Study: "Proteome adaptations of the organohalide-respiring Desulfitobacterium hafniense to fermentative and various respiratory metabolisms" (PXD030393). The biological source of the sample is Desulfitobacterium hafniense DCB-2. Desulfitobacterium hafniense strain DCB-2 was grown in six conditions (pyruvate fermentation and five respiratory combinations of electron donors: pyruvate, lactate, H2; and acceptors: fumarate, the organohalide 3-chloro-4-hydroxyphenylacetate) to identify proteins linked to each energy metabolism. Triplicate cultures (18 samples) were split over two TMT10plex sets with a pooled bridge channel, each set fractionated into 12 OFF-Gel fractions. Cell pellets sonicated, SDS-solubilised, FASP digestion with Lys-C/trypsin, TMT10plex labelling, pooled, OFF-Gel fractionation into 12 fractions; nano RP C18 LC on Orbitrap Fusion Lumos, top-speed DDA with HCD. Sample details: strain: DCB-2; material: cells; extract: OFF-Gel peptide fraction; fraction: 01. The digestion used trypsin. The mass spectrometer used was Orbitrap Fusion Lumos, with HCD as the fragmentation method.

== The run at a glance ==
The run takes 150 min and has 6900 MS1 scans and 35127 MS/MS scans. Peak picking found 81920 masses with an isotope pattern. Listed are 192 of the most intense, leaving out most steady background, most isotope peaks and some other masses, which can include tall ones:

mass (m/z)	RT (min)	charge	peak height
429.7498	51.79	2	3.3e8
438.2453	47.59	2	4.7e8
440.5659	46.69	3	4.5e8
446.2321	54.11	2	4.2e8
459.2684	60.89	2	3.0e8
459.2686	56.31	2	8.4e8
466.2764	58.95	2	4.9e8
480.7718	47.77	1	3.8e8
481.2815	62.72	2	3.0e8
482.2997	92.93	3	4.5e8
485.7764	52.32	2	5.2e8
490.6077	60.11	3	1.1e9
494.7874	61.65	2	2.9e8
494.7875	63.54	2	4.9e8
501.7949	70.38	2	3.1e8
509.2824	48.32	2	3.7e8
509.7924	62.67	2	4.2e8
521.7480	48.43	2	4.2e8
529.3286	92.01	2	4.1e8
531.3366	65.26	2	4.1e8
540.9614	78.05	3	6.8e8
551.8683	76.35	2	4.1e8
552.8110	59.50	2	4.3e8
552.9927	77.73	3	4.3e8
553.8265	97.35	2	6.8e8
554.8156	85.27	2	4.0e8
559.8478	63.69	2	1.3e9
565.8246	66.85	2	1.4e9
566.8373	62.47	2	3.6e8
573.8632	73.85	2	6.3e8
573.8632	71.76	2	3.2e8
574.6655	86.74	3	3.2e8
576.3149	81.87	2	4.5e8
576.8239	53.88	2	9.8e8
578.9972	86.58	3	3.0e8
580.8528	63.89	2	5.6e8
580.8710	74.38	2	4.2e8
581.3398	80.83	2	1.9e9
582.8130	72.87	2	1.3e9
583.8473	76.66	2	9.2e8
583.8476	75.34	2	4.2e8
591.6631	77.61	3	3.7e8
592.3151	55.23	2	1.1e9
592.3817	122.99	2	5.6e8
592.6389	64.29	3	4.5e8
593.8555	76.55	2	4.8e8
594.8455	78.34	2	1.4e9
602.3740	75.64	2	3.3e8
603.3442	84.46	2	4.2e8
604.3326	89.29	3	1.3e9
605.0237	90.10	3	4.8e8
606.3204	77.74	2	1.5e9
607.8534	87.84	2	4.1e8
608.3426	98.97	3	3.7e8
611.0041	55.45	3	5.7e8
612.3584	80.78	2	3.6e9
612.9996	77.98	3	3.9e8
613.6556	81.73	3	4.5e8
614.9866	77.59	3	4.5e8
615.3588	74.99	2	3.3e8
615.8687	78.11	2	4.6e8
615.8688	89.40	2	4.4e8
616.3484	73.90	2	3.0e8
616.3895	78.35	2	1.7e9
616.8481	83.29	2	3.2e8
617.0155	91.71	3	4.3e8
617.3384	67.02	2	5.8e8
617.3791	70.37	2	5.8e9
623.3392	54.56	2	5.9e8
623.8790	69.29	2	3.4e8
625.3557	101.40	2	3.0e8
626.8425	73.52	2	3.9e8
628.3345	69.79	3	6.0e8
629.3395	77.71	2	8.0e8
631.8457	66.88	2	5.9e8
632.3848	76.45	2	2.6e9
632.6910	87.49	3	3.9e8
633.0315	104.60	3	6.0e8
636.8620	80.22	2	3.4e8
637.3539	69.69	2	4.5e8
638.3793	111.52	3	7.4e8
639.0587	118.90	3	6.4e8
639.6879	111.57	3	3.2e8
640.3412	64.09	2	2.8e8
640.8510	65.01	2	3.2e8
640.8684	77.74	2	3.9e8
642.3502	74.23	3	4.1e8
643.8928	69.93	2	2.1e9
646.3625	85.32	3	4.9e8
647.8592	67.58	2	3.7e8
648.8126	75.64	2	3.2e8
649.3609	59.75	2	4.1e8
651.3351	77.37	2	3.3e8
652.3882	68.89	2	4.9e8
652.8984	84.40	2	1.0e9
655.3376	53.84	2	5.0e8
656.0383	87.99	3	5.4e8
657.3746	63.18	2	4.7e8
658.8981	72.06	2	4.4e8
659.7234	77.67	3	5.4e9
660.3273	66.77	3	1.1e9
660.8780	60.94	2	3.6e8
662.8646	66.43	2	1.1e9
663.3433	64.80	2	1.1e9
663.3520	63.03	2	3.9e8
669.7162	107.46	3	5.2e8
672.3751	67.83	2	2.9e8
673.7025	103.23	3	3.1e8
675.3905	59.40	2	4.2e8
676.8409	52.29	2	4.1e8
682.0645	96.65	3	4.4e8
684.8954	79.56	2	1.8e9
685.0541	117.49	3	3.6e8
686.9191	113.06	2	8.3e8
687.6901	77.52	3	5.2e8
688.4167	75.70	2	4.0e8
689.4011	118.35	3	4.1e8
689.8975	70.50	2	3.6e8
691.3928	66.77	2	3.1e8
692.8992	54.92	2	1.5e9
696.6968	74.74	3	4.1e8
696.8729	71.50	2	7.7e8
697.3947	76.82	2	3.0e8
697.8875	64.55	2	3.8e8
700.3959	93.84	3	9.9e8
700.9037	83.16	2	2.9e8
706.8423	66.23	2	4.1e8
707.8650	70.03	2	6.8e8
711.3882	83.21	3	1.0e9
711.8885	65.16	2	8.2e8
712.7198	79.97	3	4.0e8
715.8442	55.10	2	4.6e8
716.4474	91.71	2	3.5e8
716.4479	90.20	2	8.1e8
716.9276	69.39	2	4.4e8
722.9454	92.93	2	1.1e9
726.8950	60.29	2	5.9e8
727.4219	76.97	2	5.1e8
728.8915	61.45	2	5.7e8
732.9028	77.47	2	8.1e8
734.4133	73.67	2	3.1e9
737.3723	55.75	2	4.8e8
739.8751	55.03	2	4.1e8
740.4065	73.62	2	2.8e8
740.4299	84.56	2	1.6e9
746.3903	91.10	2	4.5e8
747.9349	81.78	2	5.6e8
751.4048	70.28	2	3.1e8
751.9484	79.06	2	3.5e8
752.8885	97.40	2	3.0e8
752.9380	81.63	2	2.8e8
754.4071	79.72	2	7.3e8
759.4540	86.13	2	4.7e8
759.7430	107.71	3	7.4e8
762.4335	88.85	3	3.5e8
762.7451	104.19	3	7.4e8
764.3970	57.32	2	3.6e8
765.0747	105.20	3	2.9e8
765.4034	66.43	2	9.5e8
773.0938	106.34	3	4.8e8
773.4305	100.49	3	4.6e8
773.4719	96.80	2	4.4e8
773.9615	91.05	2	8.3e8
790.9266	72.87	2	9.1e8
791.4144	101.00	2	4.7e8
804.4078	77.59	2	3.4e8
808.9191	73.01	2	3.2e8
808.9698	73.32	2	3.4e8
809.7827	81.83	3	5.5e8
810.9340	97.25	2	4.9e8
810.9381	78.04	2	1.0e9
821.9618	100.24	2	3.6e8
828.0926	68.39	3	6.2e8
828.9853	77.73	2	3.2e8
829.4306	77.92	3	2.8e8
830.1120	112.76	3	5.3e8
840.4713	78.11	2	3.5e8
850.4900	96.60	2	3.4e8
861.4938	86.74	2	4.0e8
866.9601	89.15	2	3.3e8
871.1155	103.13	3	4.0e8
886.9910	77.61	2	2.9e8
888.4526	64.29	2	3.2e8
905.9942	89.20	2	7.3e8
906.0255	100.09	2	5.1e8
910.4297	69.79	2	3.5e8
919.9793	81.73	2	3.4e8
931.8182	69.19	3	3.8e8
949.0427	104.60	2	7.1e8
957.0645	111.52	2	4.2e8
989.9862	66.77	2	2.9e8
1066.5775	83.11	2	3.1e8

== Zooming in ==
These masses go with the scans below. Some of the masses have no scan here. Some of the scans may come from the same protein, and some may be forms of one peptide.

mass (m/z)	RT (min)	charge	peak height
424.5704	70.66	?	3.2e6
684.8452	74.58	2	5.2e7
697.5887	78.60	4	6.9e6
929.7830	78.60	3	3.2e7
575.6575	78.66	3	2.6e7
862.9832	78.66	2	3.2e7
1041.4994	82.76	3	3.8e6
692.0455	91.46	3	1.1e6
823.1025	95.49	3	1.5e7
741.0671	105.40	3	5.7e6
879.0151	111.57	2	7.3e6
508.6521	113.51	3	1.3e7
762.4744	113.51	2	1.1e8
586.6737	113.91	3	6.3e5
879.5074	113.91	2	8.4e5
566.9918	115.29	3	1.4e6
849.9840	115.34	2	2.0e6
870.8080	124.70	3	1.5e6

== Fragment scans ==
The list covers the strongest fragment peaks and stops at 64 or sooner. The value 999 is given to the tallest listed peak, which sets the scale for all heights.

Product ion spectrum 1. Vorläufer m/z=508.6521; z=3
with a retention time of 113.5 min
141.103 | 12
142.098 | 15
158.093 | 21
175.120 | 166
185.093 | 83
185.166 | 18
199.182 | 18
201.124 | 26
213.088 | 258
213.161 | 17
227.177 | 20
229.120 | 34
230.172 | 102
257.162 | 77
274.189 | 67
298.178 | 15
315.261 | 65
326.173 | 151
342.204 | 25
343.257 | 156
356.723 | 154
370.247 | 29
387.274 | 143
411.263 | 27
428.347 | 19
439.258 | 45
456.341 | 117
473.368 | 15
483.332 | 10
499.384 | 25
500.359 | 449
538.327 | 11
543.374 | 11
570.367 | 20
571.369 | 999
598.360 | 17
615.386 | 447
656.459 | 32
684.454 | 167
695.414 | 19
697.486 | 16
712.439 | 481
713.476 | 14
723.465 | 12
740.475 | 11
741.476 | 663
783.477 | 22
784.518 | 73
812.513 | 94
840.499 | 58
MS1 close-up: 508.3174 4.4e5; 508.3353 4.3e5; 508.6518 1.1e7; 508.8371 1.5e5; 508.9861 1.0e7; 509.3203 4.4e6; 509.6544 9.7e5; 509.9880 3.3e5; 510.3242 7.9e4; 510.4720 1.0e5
Fragment matches: 175.120 is y1 | 274.189 is y2 | 387.274 is y3 | 500.359 is y4 | 615.386 is y5 | 712.439 is y6 | 356.723 is y6++ | 783.477 is y7 | 840.499 is y8 | 343.257 is b1 | 456.341 is b2 | 571.369 is b3 | 684.454 is b4 | 741.476 is b5 | 812.513 is b6 | 158.093 is y1-NH3 | 257.162 is y2-NH3 | 370.247 is y3-NH3 | 483.332 is y4-NH3 | 598.360 is y5-NH3 | 695.414 is y6-NH3 | 723.465 is b5-H2O | 315.261 is a1 | 428.347 is a2 | 543.374 is a3 | 656.459 is a4 | 713.476 is a5 | 784.518 is a6 | 185.093 is int. PD-CO | 185.166 is int. IV-CO | 199.182 is int. II-CO | 201.124 is int. LD-CO | 213.088 is int. PD | 213.161 is int. IV | 227.177 is int. II | 229.120 is int. LD | 326.173 is int. PDI | 342.204 is int. LDL | 439.258 is int. PDII | 538.327 is int. PDIIV | 230.172 is tag ion
Sequence: (+229.16)-LLDLGAPDIIVR
Match probability: 0.99
Source protein: DNA-directed RNA polymerase subunit beta' (rpoC, Q250N9)

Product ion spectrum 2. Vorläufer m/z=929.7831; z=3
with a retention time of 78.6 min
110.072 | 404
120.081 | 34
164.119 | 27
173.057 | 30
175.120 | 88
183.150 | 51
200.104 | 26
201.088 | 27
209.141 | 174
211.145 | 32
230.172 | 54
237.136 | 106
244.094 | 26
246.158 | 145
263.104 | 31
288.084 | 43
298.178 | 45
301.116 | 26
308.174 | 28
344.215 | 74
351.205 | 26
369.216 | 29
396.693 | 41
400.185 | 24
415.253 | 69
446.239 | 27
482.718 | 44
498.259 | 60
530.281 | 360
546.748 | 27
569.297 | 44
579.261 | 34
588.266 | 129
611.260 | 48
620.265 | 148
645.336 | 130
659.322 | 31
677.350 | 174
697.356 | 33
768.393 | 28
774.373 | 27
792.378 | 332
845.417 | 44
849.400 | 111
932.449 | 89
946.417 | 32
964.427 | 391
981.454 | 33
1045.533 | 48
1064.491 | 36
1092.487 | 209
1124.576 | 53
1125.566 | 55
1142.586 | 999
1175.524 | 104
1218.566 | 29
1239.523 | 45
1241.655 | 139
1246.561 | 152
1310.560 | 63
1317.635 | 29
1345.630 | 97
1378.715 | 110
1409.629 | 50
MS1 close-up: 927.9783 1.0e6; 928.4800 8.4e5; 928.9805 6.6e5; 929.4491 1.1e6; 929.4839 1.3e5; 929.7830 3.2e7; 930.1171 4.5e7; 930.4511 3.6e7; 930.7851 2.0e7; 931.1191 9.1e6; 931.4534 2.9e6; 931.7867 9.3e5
Fragment matches: 175.120 is y1 | 246.158 is y2 | 446.239 is y4 | 645.336 is y6 | 774.373 is y7 | 845.417 is y8 | 932.449 is y9 | 1045.533 is y10 | 1142.586 is y11 | 1241.655 is y12 | 1378.715 is y13 | 344.215 is b1 | 415.253 is b2 | 530.281 is b3 | 677.350 is b4 | 792.378 is b5 | 849.400 is b6 | 964.427 is b7 | 1092.487 is b8 | 1239.523 is b9 | 1310.560 is b10 | 1409.629 is b11 | 1124.576 is y11-H2O | 1125.566 is y11-NH3 | 946.417 is b7-H2O | 1175.524 is b9-CH4SO | 1246.561 is b10-CH4SO | 1345.630 is b11-CH4SO | 1064.491 is a8 | 173.057 is int. DG | 183.150 is int. PL-CO | 200.104 is int. AQ | 201.088 is int. AE | 209.141 is int. VH-CO | 211.145 is int. PL | 237.136 is int. VH | 244.094 is int. DQ | 263.104 is int. DF | 288.084 is int. DGD | 298.178 is int. PLS | 301.116 is int. GDQ | 308.174 is int. AVH | 369.216 is int. PLSA | 400.185 is int. AEAQ | 498.259 is int. PLSAE | 569.297 is int. PLSAEA | 110.072 is imm H | 120.081 is imm F | 230.172 is tag ion
Sequence: (+229.16)-NADFDGDQM(+15.99)AVHVPLSAEAQAEAR
Match probability: 0.99
Source protein: DNA-directed RNA polymerase subunit beta' (rpoC, Q250N9)

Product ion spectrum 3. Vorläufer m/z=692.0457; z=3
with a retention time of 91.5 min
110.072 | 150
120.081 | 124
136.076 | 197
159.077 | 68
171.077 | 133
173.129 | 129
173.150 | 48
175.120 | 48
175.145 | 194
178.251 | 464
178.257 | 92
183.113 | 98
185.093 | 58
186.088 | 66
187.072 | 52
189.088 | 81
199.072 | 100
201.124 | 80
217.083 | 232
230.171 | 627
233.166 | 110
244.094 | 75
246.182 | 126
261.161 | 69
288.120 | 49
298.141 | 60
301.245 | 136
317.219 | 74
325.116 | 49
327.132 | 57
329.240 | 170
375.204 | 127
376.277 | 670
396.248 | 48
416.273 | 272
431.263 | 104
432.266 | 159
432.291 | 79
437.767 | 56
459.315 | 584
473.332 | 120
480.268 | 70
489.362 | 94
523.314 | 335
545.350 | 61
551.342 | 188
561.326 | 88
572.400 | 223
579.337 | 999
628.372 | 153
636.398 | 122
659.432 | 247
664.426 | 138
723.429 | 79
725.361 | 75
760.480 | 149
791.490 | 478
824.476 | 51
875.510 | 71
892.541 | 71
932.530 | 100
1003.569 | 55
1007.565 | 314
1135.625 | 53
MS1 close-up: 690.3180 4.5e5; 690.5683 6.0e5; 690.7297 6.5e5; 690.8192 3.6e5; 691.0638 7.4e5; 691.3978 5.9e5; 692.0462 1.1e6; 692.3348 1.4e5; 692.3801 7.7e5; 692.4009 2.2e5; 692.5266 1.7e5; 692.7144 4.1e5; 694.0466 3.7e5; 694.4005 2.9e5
Fragment matches: 376.277 is y1 | 523.314 is y2 | 636.398 is y3 | 723.429 is y4 | 824.476 is y5 | 329.240 is b1 | 416.273 is b2 | 579.337 is b3 | 791.490 is b5 | 892.541 is b6 | 1007.565 is b7 | 1135.625 is b9 | 459.315 is y2-CH4SO | 572.400 is y3-CH4SO | 659.432 is y4-CH4SO | 760.480 is y5-CH4SO | 875.510 is y6-CH4SO | 932.530 is y7-CH4SO | 1003.569 is y8-CH4SO | 561.326 is b3-H2O | 301.245 is a1 | 551.342 is a3 | 159.077 is int. DA-CO | 171.077 is int. TS-H2O | 173.129 is int. VT-CO | 183.113 is int. VT-H2O | 187.072 is int. DA | 189.088 is int. TS | 199.072 is int. TD-H2O | 201.124 is int. VT | 217.083 is int. TD | 244.094 is int. DAG | 288.120 is int. TDA | 136.076 is imm Y | 230.171 is tag ion
Sequence: (+229.16)-VSYIVTDAGDTSLM(+15.99)K(+229.16)
Match probability: 0.99
Source protein: DNA-directed RNA polymerase subunit beta' (rpoC, Q250N9)

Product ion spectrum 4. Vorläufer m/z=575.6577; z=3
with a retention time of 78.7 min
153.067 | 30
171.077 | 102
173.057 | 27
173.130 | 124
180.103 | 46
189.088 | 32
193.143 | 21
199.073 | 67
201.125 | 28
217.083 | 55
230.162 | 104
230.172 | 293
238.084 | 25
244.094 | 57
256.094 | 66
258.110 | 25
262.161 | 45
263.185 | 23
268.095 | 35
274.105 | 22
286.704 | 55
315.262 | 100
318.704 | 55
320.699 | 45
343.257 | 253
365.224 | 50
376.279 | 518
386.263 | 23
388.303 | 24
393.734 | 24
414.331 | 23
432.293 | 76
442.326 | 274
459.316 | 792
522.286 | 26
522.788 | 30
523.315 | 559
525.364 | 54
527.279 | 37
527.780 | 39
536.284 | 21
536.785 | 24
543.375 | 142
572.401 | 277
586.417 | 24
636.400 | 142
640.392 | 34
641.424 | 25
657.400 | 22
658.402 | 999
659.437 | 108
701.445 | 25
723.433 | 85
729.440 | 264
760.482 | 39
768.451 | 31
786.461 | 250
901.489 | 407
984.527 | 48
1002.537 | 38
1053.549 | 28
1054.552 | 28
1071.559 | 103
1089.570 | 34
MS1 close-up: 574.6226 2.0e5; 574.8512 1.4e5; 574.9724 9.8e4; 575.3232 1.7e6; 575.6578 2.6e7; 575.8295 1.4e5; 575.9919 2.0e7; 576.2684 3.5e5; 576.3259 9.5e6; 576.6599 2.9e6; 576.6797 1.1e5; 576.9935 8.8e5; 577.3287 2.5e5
Compared with scan 3, this peptide measures about 349.16 Da lighter. Recurring here: that scan's y1, y2, y3 and y4. Moved by the same mass: that scan's b5 to 442.326 (b2 here), b6 to 543.375 (b3 here), b7 to 658.402 (b4 here), b9 to 786.461 (b6 here).
Fragment matches: 376.279 is y1 | 523.315 is y2 | 262.161 is y2++ | 636.400 is y3 | 318.704 is y3++ | 723.433 is y4 | 343.257 is b1 | 442.326 is b2 | 543.375 is b3 | 658.402 is b4 | 729.440 is b5 | 786.461 is b6 | 901.489 is b7 | 1002.537 is b8 | 1089.570 is b9 | 459.316 is y2-CH4SO | 230.162 is y2-CH4SO++ | 572.401 is y3-CH4SO | 286.704 is y3-CH4SO++ | 659.437 is y4-CH4SO | 760.482 is y5-CH4SO | 525.364 is b3-H2O | 640.392 is b4-H2O | 768.451 is b6-H2O | 984.527 is b8-H2O | 1071.559 is b9-H2O | 315.262 is a1 | 414.331 is a2 | 701.445 is a5 | 171.077 is int. TS-H2O | 173.057 is int. GD | 173.130 is int. VT-CO | 189.088 is int. TS | 199.073 is int. TD-H2O | 201.125 is int. VT | 217.083 is int. TD | 244.094 is int. DAG | 256.094 is int. GDT-H2O | 274.105 is int. GDT | 230.172 is tag ion
Sequence: (+229.16)-IVTDAGDTSLM(+15.99)K(+229.16)
Match probability: 0.99
Source protein: DNA-directed RNA polymerase subunit beta' (rpoC, Q250N9)

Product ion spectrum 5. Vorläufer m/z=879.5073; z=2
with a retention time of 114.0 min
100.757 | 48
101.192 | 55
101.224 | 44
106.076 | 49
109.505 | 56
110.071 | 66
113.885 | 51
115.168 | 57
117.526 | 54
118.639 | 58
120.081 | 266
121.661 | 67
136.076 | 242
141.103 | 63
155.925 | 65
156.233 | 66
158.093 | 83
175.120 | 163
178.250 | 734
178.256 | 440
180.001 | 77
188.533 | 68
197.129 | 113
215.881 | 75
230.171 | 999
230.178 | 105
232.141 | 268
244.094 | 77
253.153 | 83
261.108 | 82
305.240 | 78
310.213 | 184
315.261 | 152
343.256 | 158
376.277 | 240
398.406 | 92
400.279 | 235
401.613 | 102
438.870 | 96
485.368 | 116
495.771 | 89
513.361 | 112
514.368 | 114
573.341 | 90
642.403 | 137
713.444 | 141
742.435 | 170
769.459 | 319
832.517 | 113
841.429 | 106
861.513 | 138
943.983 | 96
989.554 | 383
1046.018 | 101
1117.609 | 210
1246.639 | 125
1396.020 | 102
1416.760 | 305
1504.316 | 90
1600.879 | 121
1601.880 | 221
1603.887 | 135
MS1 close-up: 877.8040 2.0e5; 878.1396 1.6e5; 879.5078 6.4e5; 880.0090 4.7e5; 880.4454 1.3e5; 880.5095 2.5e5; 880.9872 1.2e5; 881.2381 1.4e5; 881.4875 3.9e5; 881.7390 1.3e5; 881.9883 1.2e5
Fragment matches: 175.120 is y1 | 232.141 is y2 | 573.341 is y5 | 769.459 is y7 | 343.256 is b1 | 400.279 is b2 | 513.361 is b3 | 642.403 is b4 | 713.444 is b5 | 989.554 is b7 | 158.093 is y1-NH3 | 315.261 is a1 | 485.368 is a3 | 310.213 is int. PVL | 120.081 is imm F | 230.171 is tag ion
Sequence: (+229.16)-LGIQ(+0.98)AFEPVLVEGR
Match probability: 0.99
Source protein: DNA-directed RNA polymerase subunit beta' (rpoC, Q250N9)

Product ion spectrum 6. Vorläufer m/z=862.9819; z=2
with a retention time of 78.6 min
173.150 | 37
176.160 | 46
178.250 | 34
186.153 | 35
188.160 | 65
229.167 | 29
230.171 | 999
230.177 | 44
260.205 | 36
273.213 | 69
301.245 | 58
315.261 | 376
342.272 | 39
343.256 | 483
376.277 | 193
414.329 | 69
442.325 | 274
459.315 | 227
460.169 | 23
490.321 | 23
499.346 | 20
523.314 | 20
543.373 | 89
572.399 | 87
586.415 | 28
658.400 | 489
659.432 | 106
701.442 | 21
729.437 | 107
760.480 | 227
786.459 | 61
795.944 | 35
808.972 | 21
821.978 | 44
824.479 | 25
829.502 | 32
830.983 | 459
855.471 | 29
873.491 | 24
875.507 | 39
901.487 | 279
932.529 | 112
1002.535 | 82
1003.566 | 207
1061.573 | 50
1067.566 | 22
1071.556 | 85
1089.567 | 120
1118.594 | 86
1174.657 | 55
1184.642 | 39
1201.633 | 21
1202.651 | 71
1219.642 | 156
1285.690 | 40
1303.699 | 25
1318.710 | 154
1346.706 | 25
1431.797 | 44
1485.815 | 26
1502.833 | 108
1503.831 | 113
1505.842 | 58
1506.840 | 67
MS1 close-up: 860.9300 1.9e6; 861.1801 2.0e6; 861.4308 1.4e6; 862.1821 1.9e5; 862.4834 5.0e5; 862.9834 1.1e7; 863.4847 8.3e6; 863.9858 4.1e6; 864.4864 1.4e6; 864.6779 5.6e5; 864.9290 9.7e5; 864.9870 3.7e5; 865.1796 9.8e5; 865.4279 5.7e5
The same neutral mass as scan 4, at another charge and at about the same time. The peaks in common include scan 4's b4, b5, b6, b7, b8, b9, y1 and y2.
Fragment matches: 376.277 is y1 | 523.314 is y2 | 824.479 is y5 | 1067.566 is y8 | 343.256 is b1 | 442.325 is b2 | 543.373 is b3 | 658.400 is b4 | 729.437 is b5 | 786.459 is b6 | 901.487 is b7 | 1002.535 is b8 | 1089.567 is b9 | 1202.651 is b10 | 459.315 is y2-CH4SO | 572.399 is y3-CH4SO | 659.432 is y4-CH4SO | 760.480 is y5-CH4SO | 875.507 is y6-CH4SO | 932.529 is y7-CH4SO | 1003.566 is y8-CH4SO | 1118.594 is y9-CH4SO | 1219.642 is y10-CH4SO | 1318.710 is y11-CH4SO | 1071.556 is b9-H2O | 1184.642 is b10-H2O | 1285.690 is b11-CH4SO | 315.261 is a1 | 414.329 is a2 | 701.442 is a5 | 873.491 is a7 | 1061.573 is a9 | 1174.657 is a10 | 830.983 is p-CH4SO++ | 230.171 is tag ion
Sequence: (+229.16)-IVTDAGDTSLM(+15.99)K(+229.16)
Match probability: 0.99
Source protein: DNA-directed RNA polymerase subunit beta' (rpoC, Q250N9)

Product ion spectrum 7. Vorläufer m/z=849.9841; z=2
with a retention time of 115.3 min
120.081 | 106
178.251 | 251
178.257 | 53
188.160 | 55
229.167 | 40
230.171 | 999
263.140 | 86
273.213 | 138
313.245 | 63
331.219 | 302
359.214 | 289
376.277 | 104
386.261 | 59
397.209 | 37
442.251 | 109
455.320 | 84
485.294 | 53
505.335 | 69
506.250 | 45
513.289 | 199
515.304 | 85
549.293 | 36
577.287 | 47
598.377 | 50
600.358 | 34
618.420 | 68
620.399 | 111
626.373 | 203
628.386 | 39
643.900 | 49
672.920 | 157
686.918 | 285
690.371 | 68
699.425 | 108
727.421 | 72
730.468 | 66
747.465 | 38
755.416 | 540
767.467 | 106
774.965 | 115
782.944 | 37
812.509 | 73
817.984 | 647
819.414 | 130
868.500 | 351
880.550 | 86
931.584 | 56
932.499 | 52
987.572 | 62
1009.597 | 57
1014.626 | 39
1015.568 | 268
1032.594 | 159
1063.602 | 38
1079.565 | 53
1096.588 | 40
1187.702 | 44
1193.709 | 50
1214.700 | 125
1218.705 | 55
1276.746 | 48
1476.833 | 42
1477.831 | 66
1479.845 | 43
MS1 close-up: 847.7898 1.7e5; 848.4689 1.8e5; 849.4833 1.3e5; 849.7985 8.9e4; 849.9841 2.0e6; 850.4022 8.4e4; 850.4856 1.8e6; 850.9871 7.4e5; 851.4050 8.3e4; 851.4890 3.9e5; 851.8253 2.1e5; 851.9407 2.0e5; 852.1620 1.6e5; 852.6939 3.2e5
Fragment matches: 263.140 is y2 | 620.399 is y3 | 767.467 is y4 | 880.550 is y5 | 1009.597 is y6 | 1193.709 is y8 | 359.214 is b1 | 506.250 is b2 | 577.287 is b3 | 690.371 is b4 | 819.414 is b5 | 932.499 is b6 | 1079.565 is b7 | 1276.746 is y9-CH4SO | 442.251 is b2-CH4SO | 513.289 is b3-CH4SO | 626.373 is b4-CH4SO | 755.416 is b5-CH4SO | 868.500 is b6-CH4SO | 1015.568 is b7-CH4SO | 331.219 is a1 | 549.293 is a3 | 817.984 is p-CH4SO++ | 618.420 is int. LFK(+229.16) | 747.465 is int. ELFK(+229.16) | 120.081 is imm F | 230.171 is tag ion
Sequence: (+229.16)-EM(+15.99)ALELFK(+229.16)PF
Match probability: 0.99
Source protein: DNA-directed RNA polymerase subunit beta' (rpoC, Q250N9)

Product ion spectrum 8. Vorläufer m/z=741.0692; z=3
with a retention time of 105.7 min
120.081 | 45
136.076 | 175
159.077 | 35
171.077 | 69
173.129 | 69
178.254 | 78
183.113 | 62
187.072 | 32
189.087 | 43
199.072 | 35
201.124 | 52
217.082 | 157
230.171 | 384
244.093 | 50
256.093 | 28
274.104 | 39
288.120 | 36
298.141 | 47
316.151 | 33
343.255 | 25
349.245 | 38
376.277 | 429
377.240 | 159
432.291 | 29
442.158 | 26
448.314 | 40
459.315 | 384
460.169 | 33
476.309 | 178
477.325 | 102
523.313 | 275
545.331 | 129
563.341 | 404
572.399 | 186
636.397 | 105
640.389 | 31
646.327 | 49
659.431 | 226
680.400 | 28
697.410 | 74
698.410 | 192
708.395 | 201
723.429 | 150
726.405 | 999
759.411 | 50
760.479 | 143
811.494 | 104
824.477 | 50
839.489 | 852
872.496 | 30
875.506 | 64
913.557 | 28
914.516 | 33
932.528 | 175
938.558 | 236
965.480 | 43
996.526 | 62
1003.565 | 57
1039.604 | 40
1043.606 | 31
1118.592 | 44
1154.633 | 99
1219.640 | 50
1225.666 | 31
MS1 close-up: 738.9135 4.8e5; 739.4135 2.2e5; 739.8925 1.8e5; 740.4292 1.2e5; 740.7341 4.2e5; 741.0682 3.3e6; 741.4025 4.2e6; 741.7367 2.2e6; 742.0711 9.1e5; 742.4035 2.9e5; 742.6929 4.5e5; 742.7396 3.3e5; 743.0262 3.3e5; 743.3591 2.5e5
Compared with scan 3, this peptide measures about 147.07 Da heavier. Shared peaks include that scan's y1, y2, y3, y4 and y5. Shifted by that mass: scan 3's b1 to 476.309 (b2 here), b2 to 563.341 (b3 here), b3 to 726.405 (b4 here), b5 to 938.558 (b6 here), b6 to 1039.604 (b7 here).
Fragment matches: 376.277 is y1 | 523.313 is y2 | 636.397 is y3 | 723.429 is y4 | 824.477 is y5 | 996.526 is y7 | 377.240 is b1 | 476.309 is b2 | 563.341 is b3 | 726.405 is b4 | 839.489 is b5 | 938.558 is b6 | 1039.604 is b7 | 1154.633 is b8 | 1225.666 is b9 | 459.315 is y2-CH4SO | 572.399 is y3-CH4SO | 659.431 is y4-CH4SO | 760.479 is y5-CH4SO | 875.506 is y6-CH4SO | 932.528 is y7-CH4SO | 1003.565 is y8-CH4SO | 1118.592 is y9-CH4SO | 1219.640 is y10-CH4SO | 545.331 is b3-H2O | 708.395 is b4-H2O | 349.245 is a1 | 448.314 is a2 | 698.410 is a4 | 811.494 is a5 | 159.077 is int. DA-CO | 171.077 is int. TS-H2O | 173.129 is int. VT-CO | 183.113 is int. VT-H2O | 187.072 is int. DA | 189.087 is int. TS | 199.072 is int. TD-H2O | 201.124 is int. VT | 217.082 is int. TD | 244.093 is int. DAG | 256.093 is int. GDT-H2O | 274.104 is int. GDT | 288.120 is int. TDA | 298.141 is int. VTD-H2O | 316.151 is int. VTD | 120.081 is imm F | 136.076 is imm Y | 230.171 is tag ion
Sequence: (+229.16)-FVSYIVTDAGDTSLM(+15.99)K(+229.16)
Match probability: 0.99
Source protein: DNA-directed RNA polymerase subunit beta' (rpoC, Q250N9)

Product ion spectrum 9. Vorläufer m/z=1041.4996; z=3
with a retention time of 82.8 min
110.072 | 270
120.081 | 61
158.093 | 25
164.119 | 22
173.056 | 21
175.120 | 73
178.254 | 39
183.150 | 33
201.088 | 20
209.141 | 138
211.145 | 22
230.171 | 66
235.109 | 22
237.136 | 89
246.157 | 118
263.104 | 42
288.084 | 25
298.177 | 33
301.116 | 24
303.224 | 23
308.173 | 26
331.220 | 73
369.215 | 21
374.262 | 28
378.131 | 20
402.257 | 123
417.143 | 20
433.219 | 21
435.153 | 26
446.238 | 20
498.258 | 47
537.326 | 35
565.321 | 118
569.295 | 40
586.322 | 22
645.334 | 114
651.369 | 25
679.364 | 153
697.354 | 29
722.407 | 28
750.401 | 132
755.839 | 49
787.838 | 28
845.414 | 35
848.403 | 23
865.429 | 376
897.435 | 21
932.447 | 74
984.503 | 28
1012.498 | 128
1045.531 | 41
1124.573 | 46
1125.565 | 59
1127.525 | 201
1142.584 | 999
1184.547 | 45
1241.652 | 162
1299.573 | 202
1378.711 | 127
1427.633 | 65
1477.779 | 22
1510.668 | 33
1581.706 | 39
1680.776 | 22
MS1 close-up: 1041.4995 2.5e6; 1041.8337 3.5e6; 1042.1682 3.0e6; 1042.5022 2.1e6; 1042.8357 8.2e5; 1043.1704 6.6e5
Relative to scan 2, this peptide measures about 335.15 Da heavier. Recurring here: scan 2's y4, y6, y8, y9, y10, y11, y12 and y13. Moved by the same mass: scan 2's b1 to 679.364 (b4 here), b2 to 750.401 (b5 here), b3 to 865.429 (b6 here), b4 to 1012.498 (b7 here), b5 to 1127.525 (b8 here).
Fragment matches: 175.120 is y1 | 246.157 is y2 | 446.238 is y4 | 645.334 is y6 | 845.414 is y8 | 932.447 is y9 | 1045.531 is y10 | 1142.584 is y11 | 1241.652 is y12 | 1378.711 is y13 | 1477.779 is y14 | 331.220 is b1 | 402.257 is b2 | 565.321 is b3 | 679.364 is b4 | 750.401 is b5 | 865.429 is b6 | 1012.498 is b7 | 1127.525 is b8 | 1184.547 is b9 | 1299.573 is b10 | 1427.633 is b11 | 158.093 is y1-NH3 | 1124.573 is y11-H2O | 1125.565 is y11-NH3 | 848.403 is b6-NH3 | 1510.668 is b12-CH4SO | 1581.706 is b13-CH4SO | 1680.776 is b14-CH4SO | 303.224 is a1 | 374.262 is a2 | 537.326 is a3 | 651.369 is a4 | 722.407 is a5 | 984.503 is a7 | 173.056 is int. DG | 183.150 is int. PL-CO | 201.088 is int. AE | 209.141 is int. VH-CO | 211.145 is int. PL | 235.109 is int. AY | 237.136 is int. VH | 263.104 is int. DF | 288.084 is int. DGD | 298.177 is int. PLS | 301.116 is int. NAD | 308.173 is int. AVH | 369.215 is int. PLSA | 378.131 is int. DFD | 435.153 is int. DFDG | 498.258 is int. PLSAE | 569.295 is int. PLSAEA | 110.072 is imm H | 120.081 is imm F | 230.171 is tag ion
Sequence: (+229.16)-TAYNADFDGDQM(+15.99)AVHVPLSAEAQAEAR
Match probability: 0.99
Source protein: DNA-directed RNA polymerase subunit beta' (rpoC, Q250N9)

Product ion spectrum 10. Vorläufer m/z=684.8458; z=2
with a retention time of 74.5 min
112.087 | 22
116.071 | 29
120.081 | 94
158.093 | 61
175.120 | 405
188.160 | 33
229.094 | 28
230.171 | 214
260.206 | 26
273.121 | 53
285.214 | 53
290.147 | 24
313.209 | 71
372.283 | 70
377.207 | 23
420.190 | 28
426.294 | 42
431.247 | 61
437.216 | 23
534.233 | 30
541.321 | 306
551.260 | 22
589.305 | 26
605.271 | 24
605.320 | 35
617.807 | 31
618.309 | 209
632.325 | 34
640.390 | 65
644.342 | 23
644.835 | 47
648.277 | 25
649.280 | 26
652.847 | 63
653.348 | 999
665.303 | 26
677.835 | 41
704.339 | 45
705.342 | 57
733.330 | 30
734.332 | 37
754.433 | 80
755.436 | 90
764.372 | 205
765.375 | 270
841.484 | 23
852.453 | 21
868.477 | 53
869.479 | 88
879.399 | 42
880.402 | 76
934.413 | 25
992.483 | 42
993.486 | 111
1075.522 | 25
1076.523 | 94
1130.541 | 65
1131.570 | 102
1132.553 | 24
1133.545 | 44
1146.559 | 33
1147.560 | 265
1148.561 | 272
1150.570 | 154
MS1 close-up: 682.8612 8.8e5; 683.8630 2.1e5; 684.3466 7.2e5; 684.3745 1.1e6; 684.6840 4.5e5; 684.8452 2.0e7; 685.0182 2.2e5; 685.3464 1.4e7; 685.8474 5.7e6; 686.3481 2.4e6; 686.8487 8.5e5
Fragment matches: 175.120 is y1 | 290.147 is y2 | 437.216 is y3 | 551.260 is y4 | 665.303 is y5 | 764.372 is y6 | 879.399 is y7 | 992.483 is y8 | 377.207 is b1 | 605.320 is b3 | 158.093 is y1-NH3 | 273.121 is y2-NH3 | 420.190 is y3-NH3 | 534.233 is y4-NH3 | 648.277 is y5-NH3 | 426.294 is b2-CH4SO | 541.321 is b3-CH4SO | 640.390 is b4-CH4SO | 754.433 is b5-CH4SO | 868.477 is b6-CH4SO | 652.847 is p-CH4SO++ | 112.087 is imm R-NH3 | 120.081 is imm F | 230.171 is tag ion
Sequence: (+229.16)-M(+15.99)LDVNNFDR
Match probability: 0.99
Source protein: a variant or close relative of DNA-directed RNA polymerase subunit beta' (rpoC, Q250N9)

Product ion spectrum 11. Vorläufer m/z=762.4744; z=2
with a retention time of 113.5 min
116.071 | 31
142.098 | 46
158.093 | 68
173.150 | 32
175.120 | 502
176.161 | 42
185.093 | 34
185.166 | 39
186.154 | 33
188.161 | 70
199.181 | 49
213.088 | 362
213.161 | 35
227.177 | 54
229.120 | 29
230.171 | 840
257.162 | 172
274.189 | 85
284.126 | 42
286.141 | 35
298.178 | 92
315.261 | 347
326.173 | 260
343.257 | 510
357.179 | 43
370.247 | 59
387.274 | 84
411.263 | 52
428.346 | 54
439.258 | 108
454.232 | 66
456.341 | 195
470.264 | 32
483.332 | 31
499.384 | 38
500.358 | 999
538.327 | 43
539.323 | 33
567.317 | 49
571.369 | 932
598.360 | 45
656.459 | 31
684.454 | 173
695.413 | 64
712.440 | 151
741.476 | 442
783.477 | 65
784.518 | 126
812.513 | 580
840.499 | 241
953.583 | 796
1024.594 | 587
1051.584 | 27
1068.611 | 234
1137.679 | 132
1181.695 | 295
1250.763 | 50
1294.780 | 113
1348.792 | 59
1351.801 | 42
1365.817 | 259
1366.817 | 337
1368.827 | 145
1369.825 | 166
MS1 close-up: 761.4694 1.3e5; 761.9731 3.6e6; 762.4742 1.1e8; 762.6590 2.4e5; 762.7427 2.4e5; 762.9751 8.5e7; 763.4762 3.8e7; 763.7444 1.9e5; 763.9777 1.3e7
Same neutral mass as scan 1, at another charge and at about the same time. Shared peaks include scan 1's b6, y1, y2, y3, y4, y6, y7 and y8.
Fragment matches: 175.120 is y1 | 274.189 is y2 | 387.274 is y3 | 500.358 is y4 | 712.440 is y6 | 783.477 is y7 | 840.499 is y8 | 953.583 is y9 | 1068.611 is y10 | 1181.695 is y11 | 343.257 is b1 | 456.341 is b2 | 571.369 is b3 | 684.454 is b4 | 741.476 is b5 | 812.513 is b6 | 1024.594 is b8 | 1137.679 is b9 | 1250.763 is b10 | 158.093 is y1-NH3 | 257.162 is y2-NH3 | 370.247 is y3-NH3 | 483.332 is y4-NH3 | 598.360 is y5-NH3 | 695.413 is y6-NH3 | 1051.584 is y10-NH3 | 315.261 is a1 | 428.346 is a2 | 656.459 is a4 | 784.518 is a6 | 185.093 is int. PD-CO | 185.166 is int. IV-CO | 199.181 is int. II-CO | 213.088 is int. PD | 213.161 is int. IV | 227.177 is int. II | 229.120 is int. LD | 284.126 is int. APD | 286.141 is int. DLG | 326.173 is int. PDI | 357.179 is int. DLGA | 439.258 is int. PDII | 538.327 is int. PDIIV | 230.171 is tag ion
Sequence: (+229.16)-LLDLGAPDIIVR
Match probability: 0.99
Source protein: DNA-directed RNA polymerase subunit beta' (rpoC, Q250N9)

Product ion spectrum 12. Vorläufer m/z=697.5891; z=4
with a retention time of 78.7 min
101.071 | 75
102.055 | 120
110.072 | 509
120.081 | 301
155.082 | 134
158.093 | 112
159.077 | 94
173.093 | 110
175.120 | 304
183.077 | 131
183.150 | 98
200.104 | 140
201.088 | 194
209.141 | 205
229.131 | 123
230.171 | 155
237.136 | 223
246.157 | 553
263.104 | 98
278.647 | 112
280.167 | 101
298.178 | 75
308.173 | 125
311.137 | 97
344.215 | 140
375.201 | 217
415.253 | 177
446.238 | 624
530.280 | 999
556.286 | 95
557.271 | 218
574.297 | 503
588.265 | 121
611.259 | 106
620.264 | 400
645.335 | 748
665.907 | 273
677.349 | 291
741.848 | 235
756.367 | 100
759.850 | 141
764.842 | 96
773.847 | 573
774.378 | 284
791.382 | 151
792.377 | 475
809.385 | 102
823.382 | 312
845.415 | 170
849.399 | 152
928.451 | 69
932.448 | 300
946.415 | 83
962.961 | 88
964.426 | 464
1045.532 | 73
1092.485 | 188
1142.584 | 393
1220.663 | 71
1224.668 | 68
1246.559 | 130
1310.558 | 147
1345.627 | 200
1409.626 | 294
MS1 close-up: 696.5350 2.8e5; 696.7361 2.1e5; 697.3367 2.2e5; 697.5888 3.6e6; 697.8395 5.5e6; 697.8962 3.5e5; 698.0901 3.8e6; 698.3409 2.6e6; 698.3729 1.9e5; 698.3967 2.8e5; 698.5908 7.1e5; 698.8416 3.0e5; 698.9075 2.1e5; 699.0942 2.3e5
Same neutral mass as scan 2, at another charge and at about the same time. Shared peaks include scan 2's y2, y4, y6, y7, y8, y9, y10 and y11.
Fragment matches: 175.120 is y1 | 246.157 is y2 | 375.201 is y3 | 446.238 is y4 | 574.297 is y5 | 645.335 is y6 | 774.378 is y7 | 845.415 is y8 | 932.448 is y9 | 1045.532 is y10 | 1142.584 is y11 | 344.215 is b1 | 415.253 is b2 | 530.280 is b3 | 677.349 is b4 | 792.377 is b5 | 849.399 is b6 | 964.426 is b7 | 1092.485 is b8 | 1310.558 is b10 | 1409.626 is b11 | 773.847 is b12++ | 823.382 is b13++ | 928.451 is b15++ | 158.093 is y1-NH3 | 229.131 is y2-NH3 | 556.286 is y5-H2O | 557.271 is y5-NH3 | 278.647 is y5-H2O++ | 756.367 is y7-H2O | 946.415 is b7-H2O | 1246.559 is b10-CH4SO | 1345.627 is b11-CH4SO | 764.842 is b12-H2O++ | 962.961 is b16-H2O++ | 159.077 is int. SA | 173.093 is int. AE-CO | 183.077 is int. AE-H2O | 200.104 is int. AQ | 201.088 is int. AE | 209.141 is int. VH-CO | 237.136 is int. VH | 263.104 is int. DF | 280.167 is int. PLS-H2O | 298.178 is int. PLS | 308.173 is int. AVH | 101.071 is imm Q | 102.055 is imm E | 110.072 is imm H | 120.081 is imm F | 230.171 is tag ion
Sequence: (+229.16)-NADFDGDQM(+15.99)AVHVPLSAEAQAEAR
Match probability: 0.99
Source protein: DNA-directed RNA polymerase subunit beta' (rpoC, Q250N9)

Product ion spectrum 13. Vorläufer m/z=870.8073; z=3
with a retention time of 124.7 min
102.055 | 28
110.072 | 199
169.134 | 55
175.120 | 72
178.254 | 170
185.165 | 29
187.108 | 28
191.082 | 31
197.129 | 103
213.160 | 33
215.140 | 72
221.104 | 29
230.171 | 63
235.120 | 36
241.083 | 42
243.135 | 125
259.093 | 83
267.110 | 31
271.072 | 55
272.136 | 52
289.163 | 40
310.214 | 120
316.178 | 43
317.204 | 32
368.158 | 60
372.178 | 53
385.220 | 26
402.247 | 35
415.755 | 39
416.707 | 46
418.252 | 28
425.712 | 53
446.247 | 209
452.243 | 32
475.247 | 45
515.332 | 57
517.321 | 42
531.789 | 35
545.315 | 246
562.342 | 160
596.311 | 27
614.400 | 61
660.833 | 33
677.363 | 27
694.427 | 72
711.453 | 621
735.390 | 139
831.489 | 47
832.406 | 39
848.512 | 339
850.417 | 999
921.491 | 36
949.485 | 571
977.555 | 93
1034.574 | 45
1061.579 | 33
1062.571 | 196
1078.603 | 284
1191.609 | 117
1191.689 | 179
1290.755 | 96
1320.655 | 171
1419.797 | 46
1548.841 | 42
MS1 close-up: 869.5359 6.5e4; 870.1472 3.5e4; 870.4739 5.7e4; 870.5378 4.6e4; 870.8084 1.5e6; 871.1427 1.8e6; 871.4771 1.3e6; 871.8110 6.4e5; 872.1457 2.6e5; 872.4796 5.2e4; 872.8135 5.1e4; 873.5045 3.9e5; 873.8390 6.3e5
Fragment matches: 175.120 is y1 | 289.163 is y2 | 402.247 is y3 | 515.332 is y4 | 614.400 is y5 | 711.453 is y6 | 848.512 is y7 | 977.555 is y8 | 1078.603 is y9 | 1191.689 is y10 | 1290.755 is y11 | 1419.797 is y12 | 1548.841 is y13 | 317.204 is b1 | 446.247 is b2 | 545.315 is b3 | 735.390 is b4 | 850.417 is b5 | 949.485 is b6 | 1062.571 is b7 | 1191.609 is b8 | 1320.655 is b9 | 272.136 is y2-NH3 | 385.220 is y3-NH3 | 694.427 is y6-NH3 | 831.489 is y7-NH3 | 1061.579 is y9-NH3 | 832.406 is b5-H2O | 418.252 is a2 | 517.321 is a3 | 921.491 is a6 | 1034.574 is a7 | 169.134 is int. PV-CO | 185.165 is int. VL-CO | 197.129 is int. PV | 213.160 is int. VL | 215.140 is int. IT | 235.120 is int. HP | 241.083 is int. EE-H2O | 243.135 is int. LE | 259.093 is int. EE | 267.110 is int. EH | 310.214 is int. PVL | 368.158 is int. TEH | 372.178 is int. LEE | 102.055 is imm E | 110.072 is imm H | 230.171 is tag ion
Sequence: (+229.16)-SEVW(+3.99)DVLEEVITEHPVLLNR
Match probability: 0.90
Source protein: DNA-directed RNA polymerase subunit beta' (rpoC, Q250N9)

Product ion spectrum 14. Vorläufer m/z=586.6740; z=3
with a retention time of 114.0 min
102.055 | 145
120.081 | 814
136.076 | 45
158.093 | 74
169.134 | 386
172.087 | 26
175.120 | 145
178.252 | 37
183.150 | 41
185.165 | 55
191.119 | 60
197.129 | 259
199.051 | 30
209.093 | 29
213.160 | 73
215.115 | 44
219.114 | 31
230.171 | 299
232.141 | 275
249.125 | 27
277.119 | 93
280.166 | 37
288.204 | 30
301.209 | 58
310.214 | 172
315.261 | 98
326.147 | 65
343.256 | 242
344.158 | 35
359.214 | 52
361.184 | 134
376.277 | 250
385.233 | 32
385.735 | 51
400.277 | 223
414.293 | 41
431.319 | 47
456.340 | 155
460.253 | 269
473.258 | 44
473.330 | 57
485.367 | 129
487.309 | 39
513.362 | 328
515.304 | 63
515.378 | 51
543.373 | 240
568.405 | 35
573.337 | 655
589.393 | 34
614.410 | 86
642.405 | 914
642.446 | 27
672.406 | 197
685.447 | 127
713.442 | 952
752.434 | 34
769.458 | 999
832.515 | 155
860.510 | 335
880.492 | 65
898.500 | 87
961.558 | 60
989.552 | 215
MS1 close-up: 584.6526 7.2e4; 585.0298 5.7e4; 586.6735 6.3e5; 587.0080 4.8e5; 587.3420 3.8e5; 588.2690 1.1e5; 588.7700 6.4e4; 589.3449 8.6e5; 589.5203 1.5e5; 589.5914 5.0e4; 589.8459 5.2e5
Same neutral mass as scan 5, at another charge and at about the same time. Recurring here: scan 5's b3, b4, b5, b7, y1, y2, y5 and y7.
Fragment matches: 175.120 is y1 | 232.141 is y2 | 361.184 is y3 | 460.253 is y4 | 573.337 is y5 | 672.406 is y6 | 769.458 is y7 | 385.233 is y7++ | 898.500 is y8 | 343.256 is b1 | 400.277 is b2 | 513.362 is b3 | 642.405 is b4 | 713.442 is b5 | 860.510 is b6 | 989.552 is b7 | 158.093 is y1-NH3 | 215.115 is y2-NH3 | 344.158 is y3-NH3 | 752.434 is y7-NH3 | 880.492 is y8-H2O | 315.261 is a1 | 485.367 is a3 | 614.410 is a4 | 685.447 is a5 | 832.515 is a6 | 961.558 is a7 | 169.134 is int. PV-CO | 185.165 is int. VL-CO | 191.119 is int. AF-CO | 197.129 is int. PV | 213.160 is int. VL | 219.114 is int. AF | 249.125 is int. FE-CO | 277.119 is int. FE | 310.214 is int. PVL | 102.055 is imm E | 120.081 is imm F | 230.171 is tag ion
Sequence: (+229.16)-LGIQ(+0.98)AFEPVLVEGR
Match probability: 0.99
Source protein: DNA-directed RNA polymerase subunit beta' (rpoC, Q250N9)

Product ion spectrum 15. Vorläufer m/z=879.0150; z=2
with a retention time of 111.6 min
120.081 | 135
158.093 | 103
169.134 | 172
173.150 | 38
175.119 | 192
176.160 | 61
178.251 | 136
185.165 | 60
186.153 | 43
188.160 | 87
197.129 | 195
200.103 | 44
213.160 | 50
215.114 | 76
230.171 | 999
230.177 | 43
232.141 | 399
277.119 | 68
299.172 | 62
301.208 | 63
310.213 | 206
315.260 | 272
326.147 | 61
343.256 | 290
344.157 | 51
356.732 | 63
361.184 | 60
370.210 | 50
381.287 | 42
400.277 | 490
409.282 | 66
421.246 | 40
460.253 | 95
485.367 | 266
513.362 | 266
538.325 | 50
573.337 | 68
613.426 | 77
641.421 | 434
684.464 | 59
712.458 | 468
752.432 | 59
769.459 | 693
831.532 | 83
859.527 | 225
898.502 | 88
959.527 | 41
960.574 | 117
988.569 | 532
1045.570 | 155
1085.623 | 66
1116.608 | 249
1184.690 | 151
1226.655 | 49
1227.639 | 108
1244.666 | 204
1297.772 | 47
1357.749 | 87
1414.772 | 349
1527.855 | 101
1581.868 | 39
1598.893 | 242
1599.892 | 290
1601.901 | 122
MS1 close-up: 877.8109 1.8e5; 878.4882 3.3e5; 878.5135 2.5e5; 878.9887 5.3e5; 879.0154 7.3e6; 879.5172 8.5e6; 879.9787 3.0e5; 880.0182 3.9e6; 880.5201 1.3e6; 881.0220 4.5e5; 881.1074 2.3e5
Relative to scan 5, this peptide measures about 0.98 Da lighter. Shared peaks include that scan's b1, b2, b3, y1, y2, y5 and y7. Moved by the same mass: that scan's b4 to 641.421, b5 to 712.458, b7 to 988.569.
Fragment matches: 175.119 is y1 | 232.141 is y2 | 361.184 is y3 | 460.253 is y4 | 573.337 is y5 | 769.459 is y7 | 898.502 is y8 | 1045.570 is y9 | 1116.608 is y10 | 1244.666 is y11 | 1357.749 is y12 | 1414.772 is y13 | 343.256 is b1 | 400.277 is b2 | 513.362 is b3 | 641.421 is b4 | 712.458 is b5 | 859.527 is b6 | 988.569 is b7 | 1085.623 is b8 | 1184.690 is b9 | 1297.772 is b10 | 158.093 is y1-NH3 | 215.114 is y2-NH3 | 344.157 is y3-NH3 | 752.432 is y7-NH3 | 1226.655 is y11-H2O | 1227.639 is y11-NH3 | 315.260 is a1 | 485.367 is a3 | 613.426 is a4 | 684.464 is a5 | 831.532 is a6 | 960.574 is a7 | 169.134 is int. PV-CO | 185.165 is int. VL-CO | 197.129 is int. PV | 200.103 is int. QA | 213.160 is int. VL | 277.119 is int. FE | 299.172 is int. GIQ | 310.213 is int. PVL | 370.210 is int. GIQA | 409.282 is int. PVLV | 538.325 is int. PVLVE | 120.081 is imm F | 230.171 is tag ion
Sequence: (+229.16)-LGIQAFEPVLVEGR
Match probability: 0.99
Source protein: DNA-directed RNA polymerase subunit beta' (rpoC, Q250N9)

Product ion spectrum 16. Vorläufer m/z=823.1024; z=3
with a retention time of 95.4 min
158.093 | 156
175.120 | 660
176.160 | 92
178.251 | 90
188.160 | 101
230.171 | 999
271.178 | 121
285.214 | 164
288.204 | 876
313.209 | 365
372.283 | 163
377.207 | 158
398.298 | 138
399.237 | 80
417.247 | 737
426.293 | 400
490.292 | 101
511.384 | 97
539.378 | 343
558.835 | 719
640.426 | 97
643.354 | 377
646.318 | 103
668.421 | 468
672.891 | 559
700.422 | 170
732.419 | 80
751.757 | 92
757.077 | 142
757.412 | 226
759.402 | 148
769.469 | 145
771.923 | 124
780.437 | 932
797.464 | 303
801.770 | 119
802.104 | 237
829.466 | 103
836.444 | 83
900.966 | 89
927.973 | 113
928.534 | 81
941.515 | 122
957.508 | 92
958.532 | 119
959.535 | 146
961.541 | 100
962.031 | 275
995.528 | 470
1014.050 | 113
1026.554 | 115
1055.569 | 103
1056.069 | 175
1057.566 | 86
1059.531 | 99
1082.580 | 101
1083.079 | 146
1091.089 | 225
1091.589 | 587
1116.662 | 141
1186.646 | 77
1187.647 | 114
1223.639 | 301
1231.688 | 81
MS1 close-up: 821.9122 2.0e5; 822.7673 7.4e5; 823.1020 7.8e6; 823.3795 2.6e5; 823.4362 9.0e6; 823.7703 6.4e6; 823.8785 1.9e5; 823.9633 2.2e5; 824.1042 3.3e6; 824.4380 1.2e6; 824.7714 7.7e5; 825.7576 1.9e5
Fragment matches: 175.120 is y1 | 288.204 is y2 | 417.247 is y3 | 646.318 is y5 | 759.402 is y6 | 1116.662 is y7 | 558.835 is y7++ | 1231.688 is y8 | 672.891 is y9++ | 377.207 is b1 | 490.292 is b2 | 732.419 is b4 | 158.093 is y1-NH3 | 271.178 is y2-NH3 | 399.237 is y3-H2O | 426.293 is b2-CH4SO | 539.378 is b3-CH4SO | 668.421 is b4-CH4SO | 797.464 is b5-CH4SO | 1059.531 is b7-CH4SO | 801.770 is p-CH4SO+++ | 700.422 is int. DK(+229.16)LN | 230.171 is tag ion | 802.104 is p-CH4SO+++ 13C
Sequence: (+229.16)-M(+15.99)LLEEM(+15.99)DLDK(+229.16)LNDELR
Match probability: 0.99
Source protein: DNA-directed RNA polymerase subunit beta' (rpoC, Q250N9)

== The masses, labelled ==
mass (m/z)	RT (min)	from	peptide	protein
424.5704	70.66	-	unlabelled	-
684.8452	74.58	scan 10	(+229.16)-M(+15.99)LDVNNFDR	a variant or close relative of rpoC
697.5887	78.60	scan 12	(+229.16)-NADFDGDQM(+15.99)AVHVPLSAEAQAEAR	rpoC
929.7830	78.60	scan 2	(+229.16)-NADFDGDQM(+15.99)AVHVPLSAEAQAEAR	rpoC
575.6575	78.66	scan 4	(+229.16)-IVTDAGDTSLM(+15.99)K(+229.16)	rpoC
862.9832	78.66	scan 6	(+229.16)-IVTDAGDTSLM(+15.99)K(+229.16)	rpoC
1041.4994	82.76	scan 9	(+229.16)-TAYNADFDGDQM(+15.99)AVHVPLSAEAQAEAR	rpoC
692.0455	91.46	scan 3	(+229.16)-VSYIVTDAGDTSLM(+15.99)K(+229.16)	rpoC
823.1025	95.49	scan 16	(+229.16)-M(+15.99)LLEEM(+15.99)DLDK(+229.16)LNDELR	rpoC
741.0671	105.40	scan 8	(+229.16)-FVSYIVTDAGDTSLM(+15.99)K(+229.16)	rpoC
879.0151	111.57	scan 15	(+229.16)-LGIQAFEPVLVEGR	rpoC
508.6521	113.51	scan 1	(+229.16)-LLDLGAPDIIVR	rpoC
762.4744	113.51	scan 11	(+229.16)-LLDLGAPDIIVR	rpoC
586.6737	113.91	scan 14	(+229.16)-LGIQ(+0.98)AFEPVLVEGR	rpoC
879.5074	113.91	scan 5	(+229.16)-LGIQ(+0.98)AFEPVLVEGR	rpoC
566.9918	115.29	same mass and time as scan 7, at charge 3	(+229.16)-EM(+15.99)ALELFK(+229.16)PF	rpoC
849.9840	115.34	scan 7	(+229.16)-EM(+15.99)ALELFK(+229.16)PF	rpoC
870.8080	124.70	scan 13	(+229.16)-SEVW(+3.99)DVLEEVITEHPVLLNR	rpoC

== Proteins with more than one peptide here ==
- Scans 1, 2, 3, 4, 5, 6, 7, 8, 9, 10, 11, 12, 13, 14, 15 and 16: 11 peptides of DNA-directed RNA polymerase subunit beta' (rpoC, Q250N9) or of its close relatives.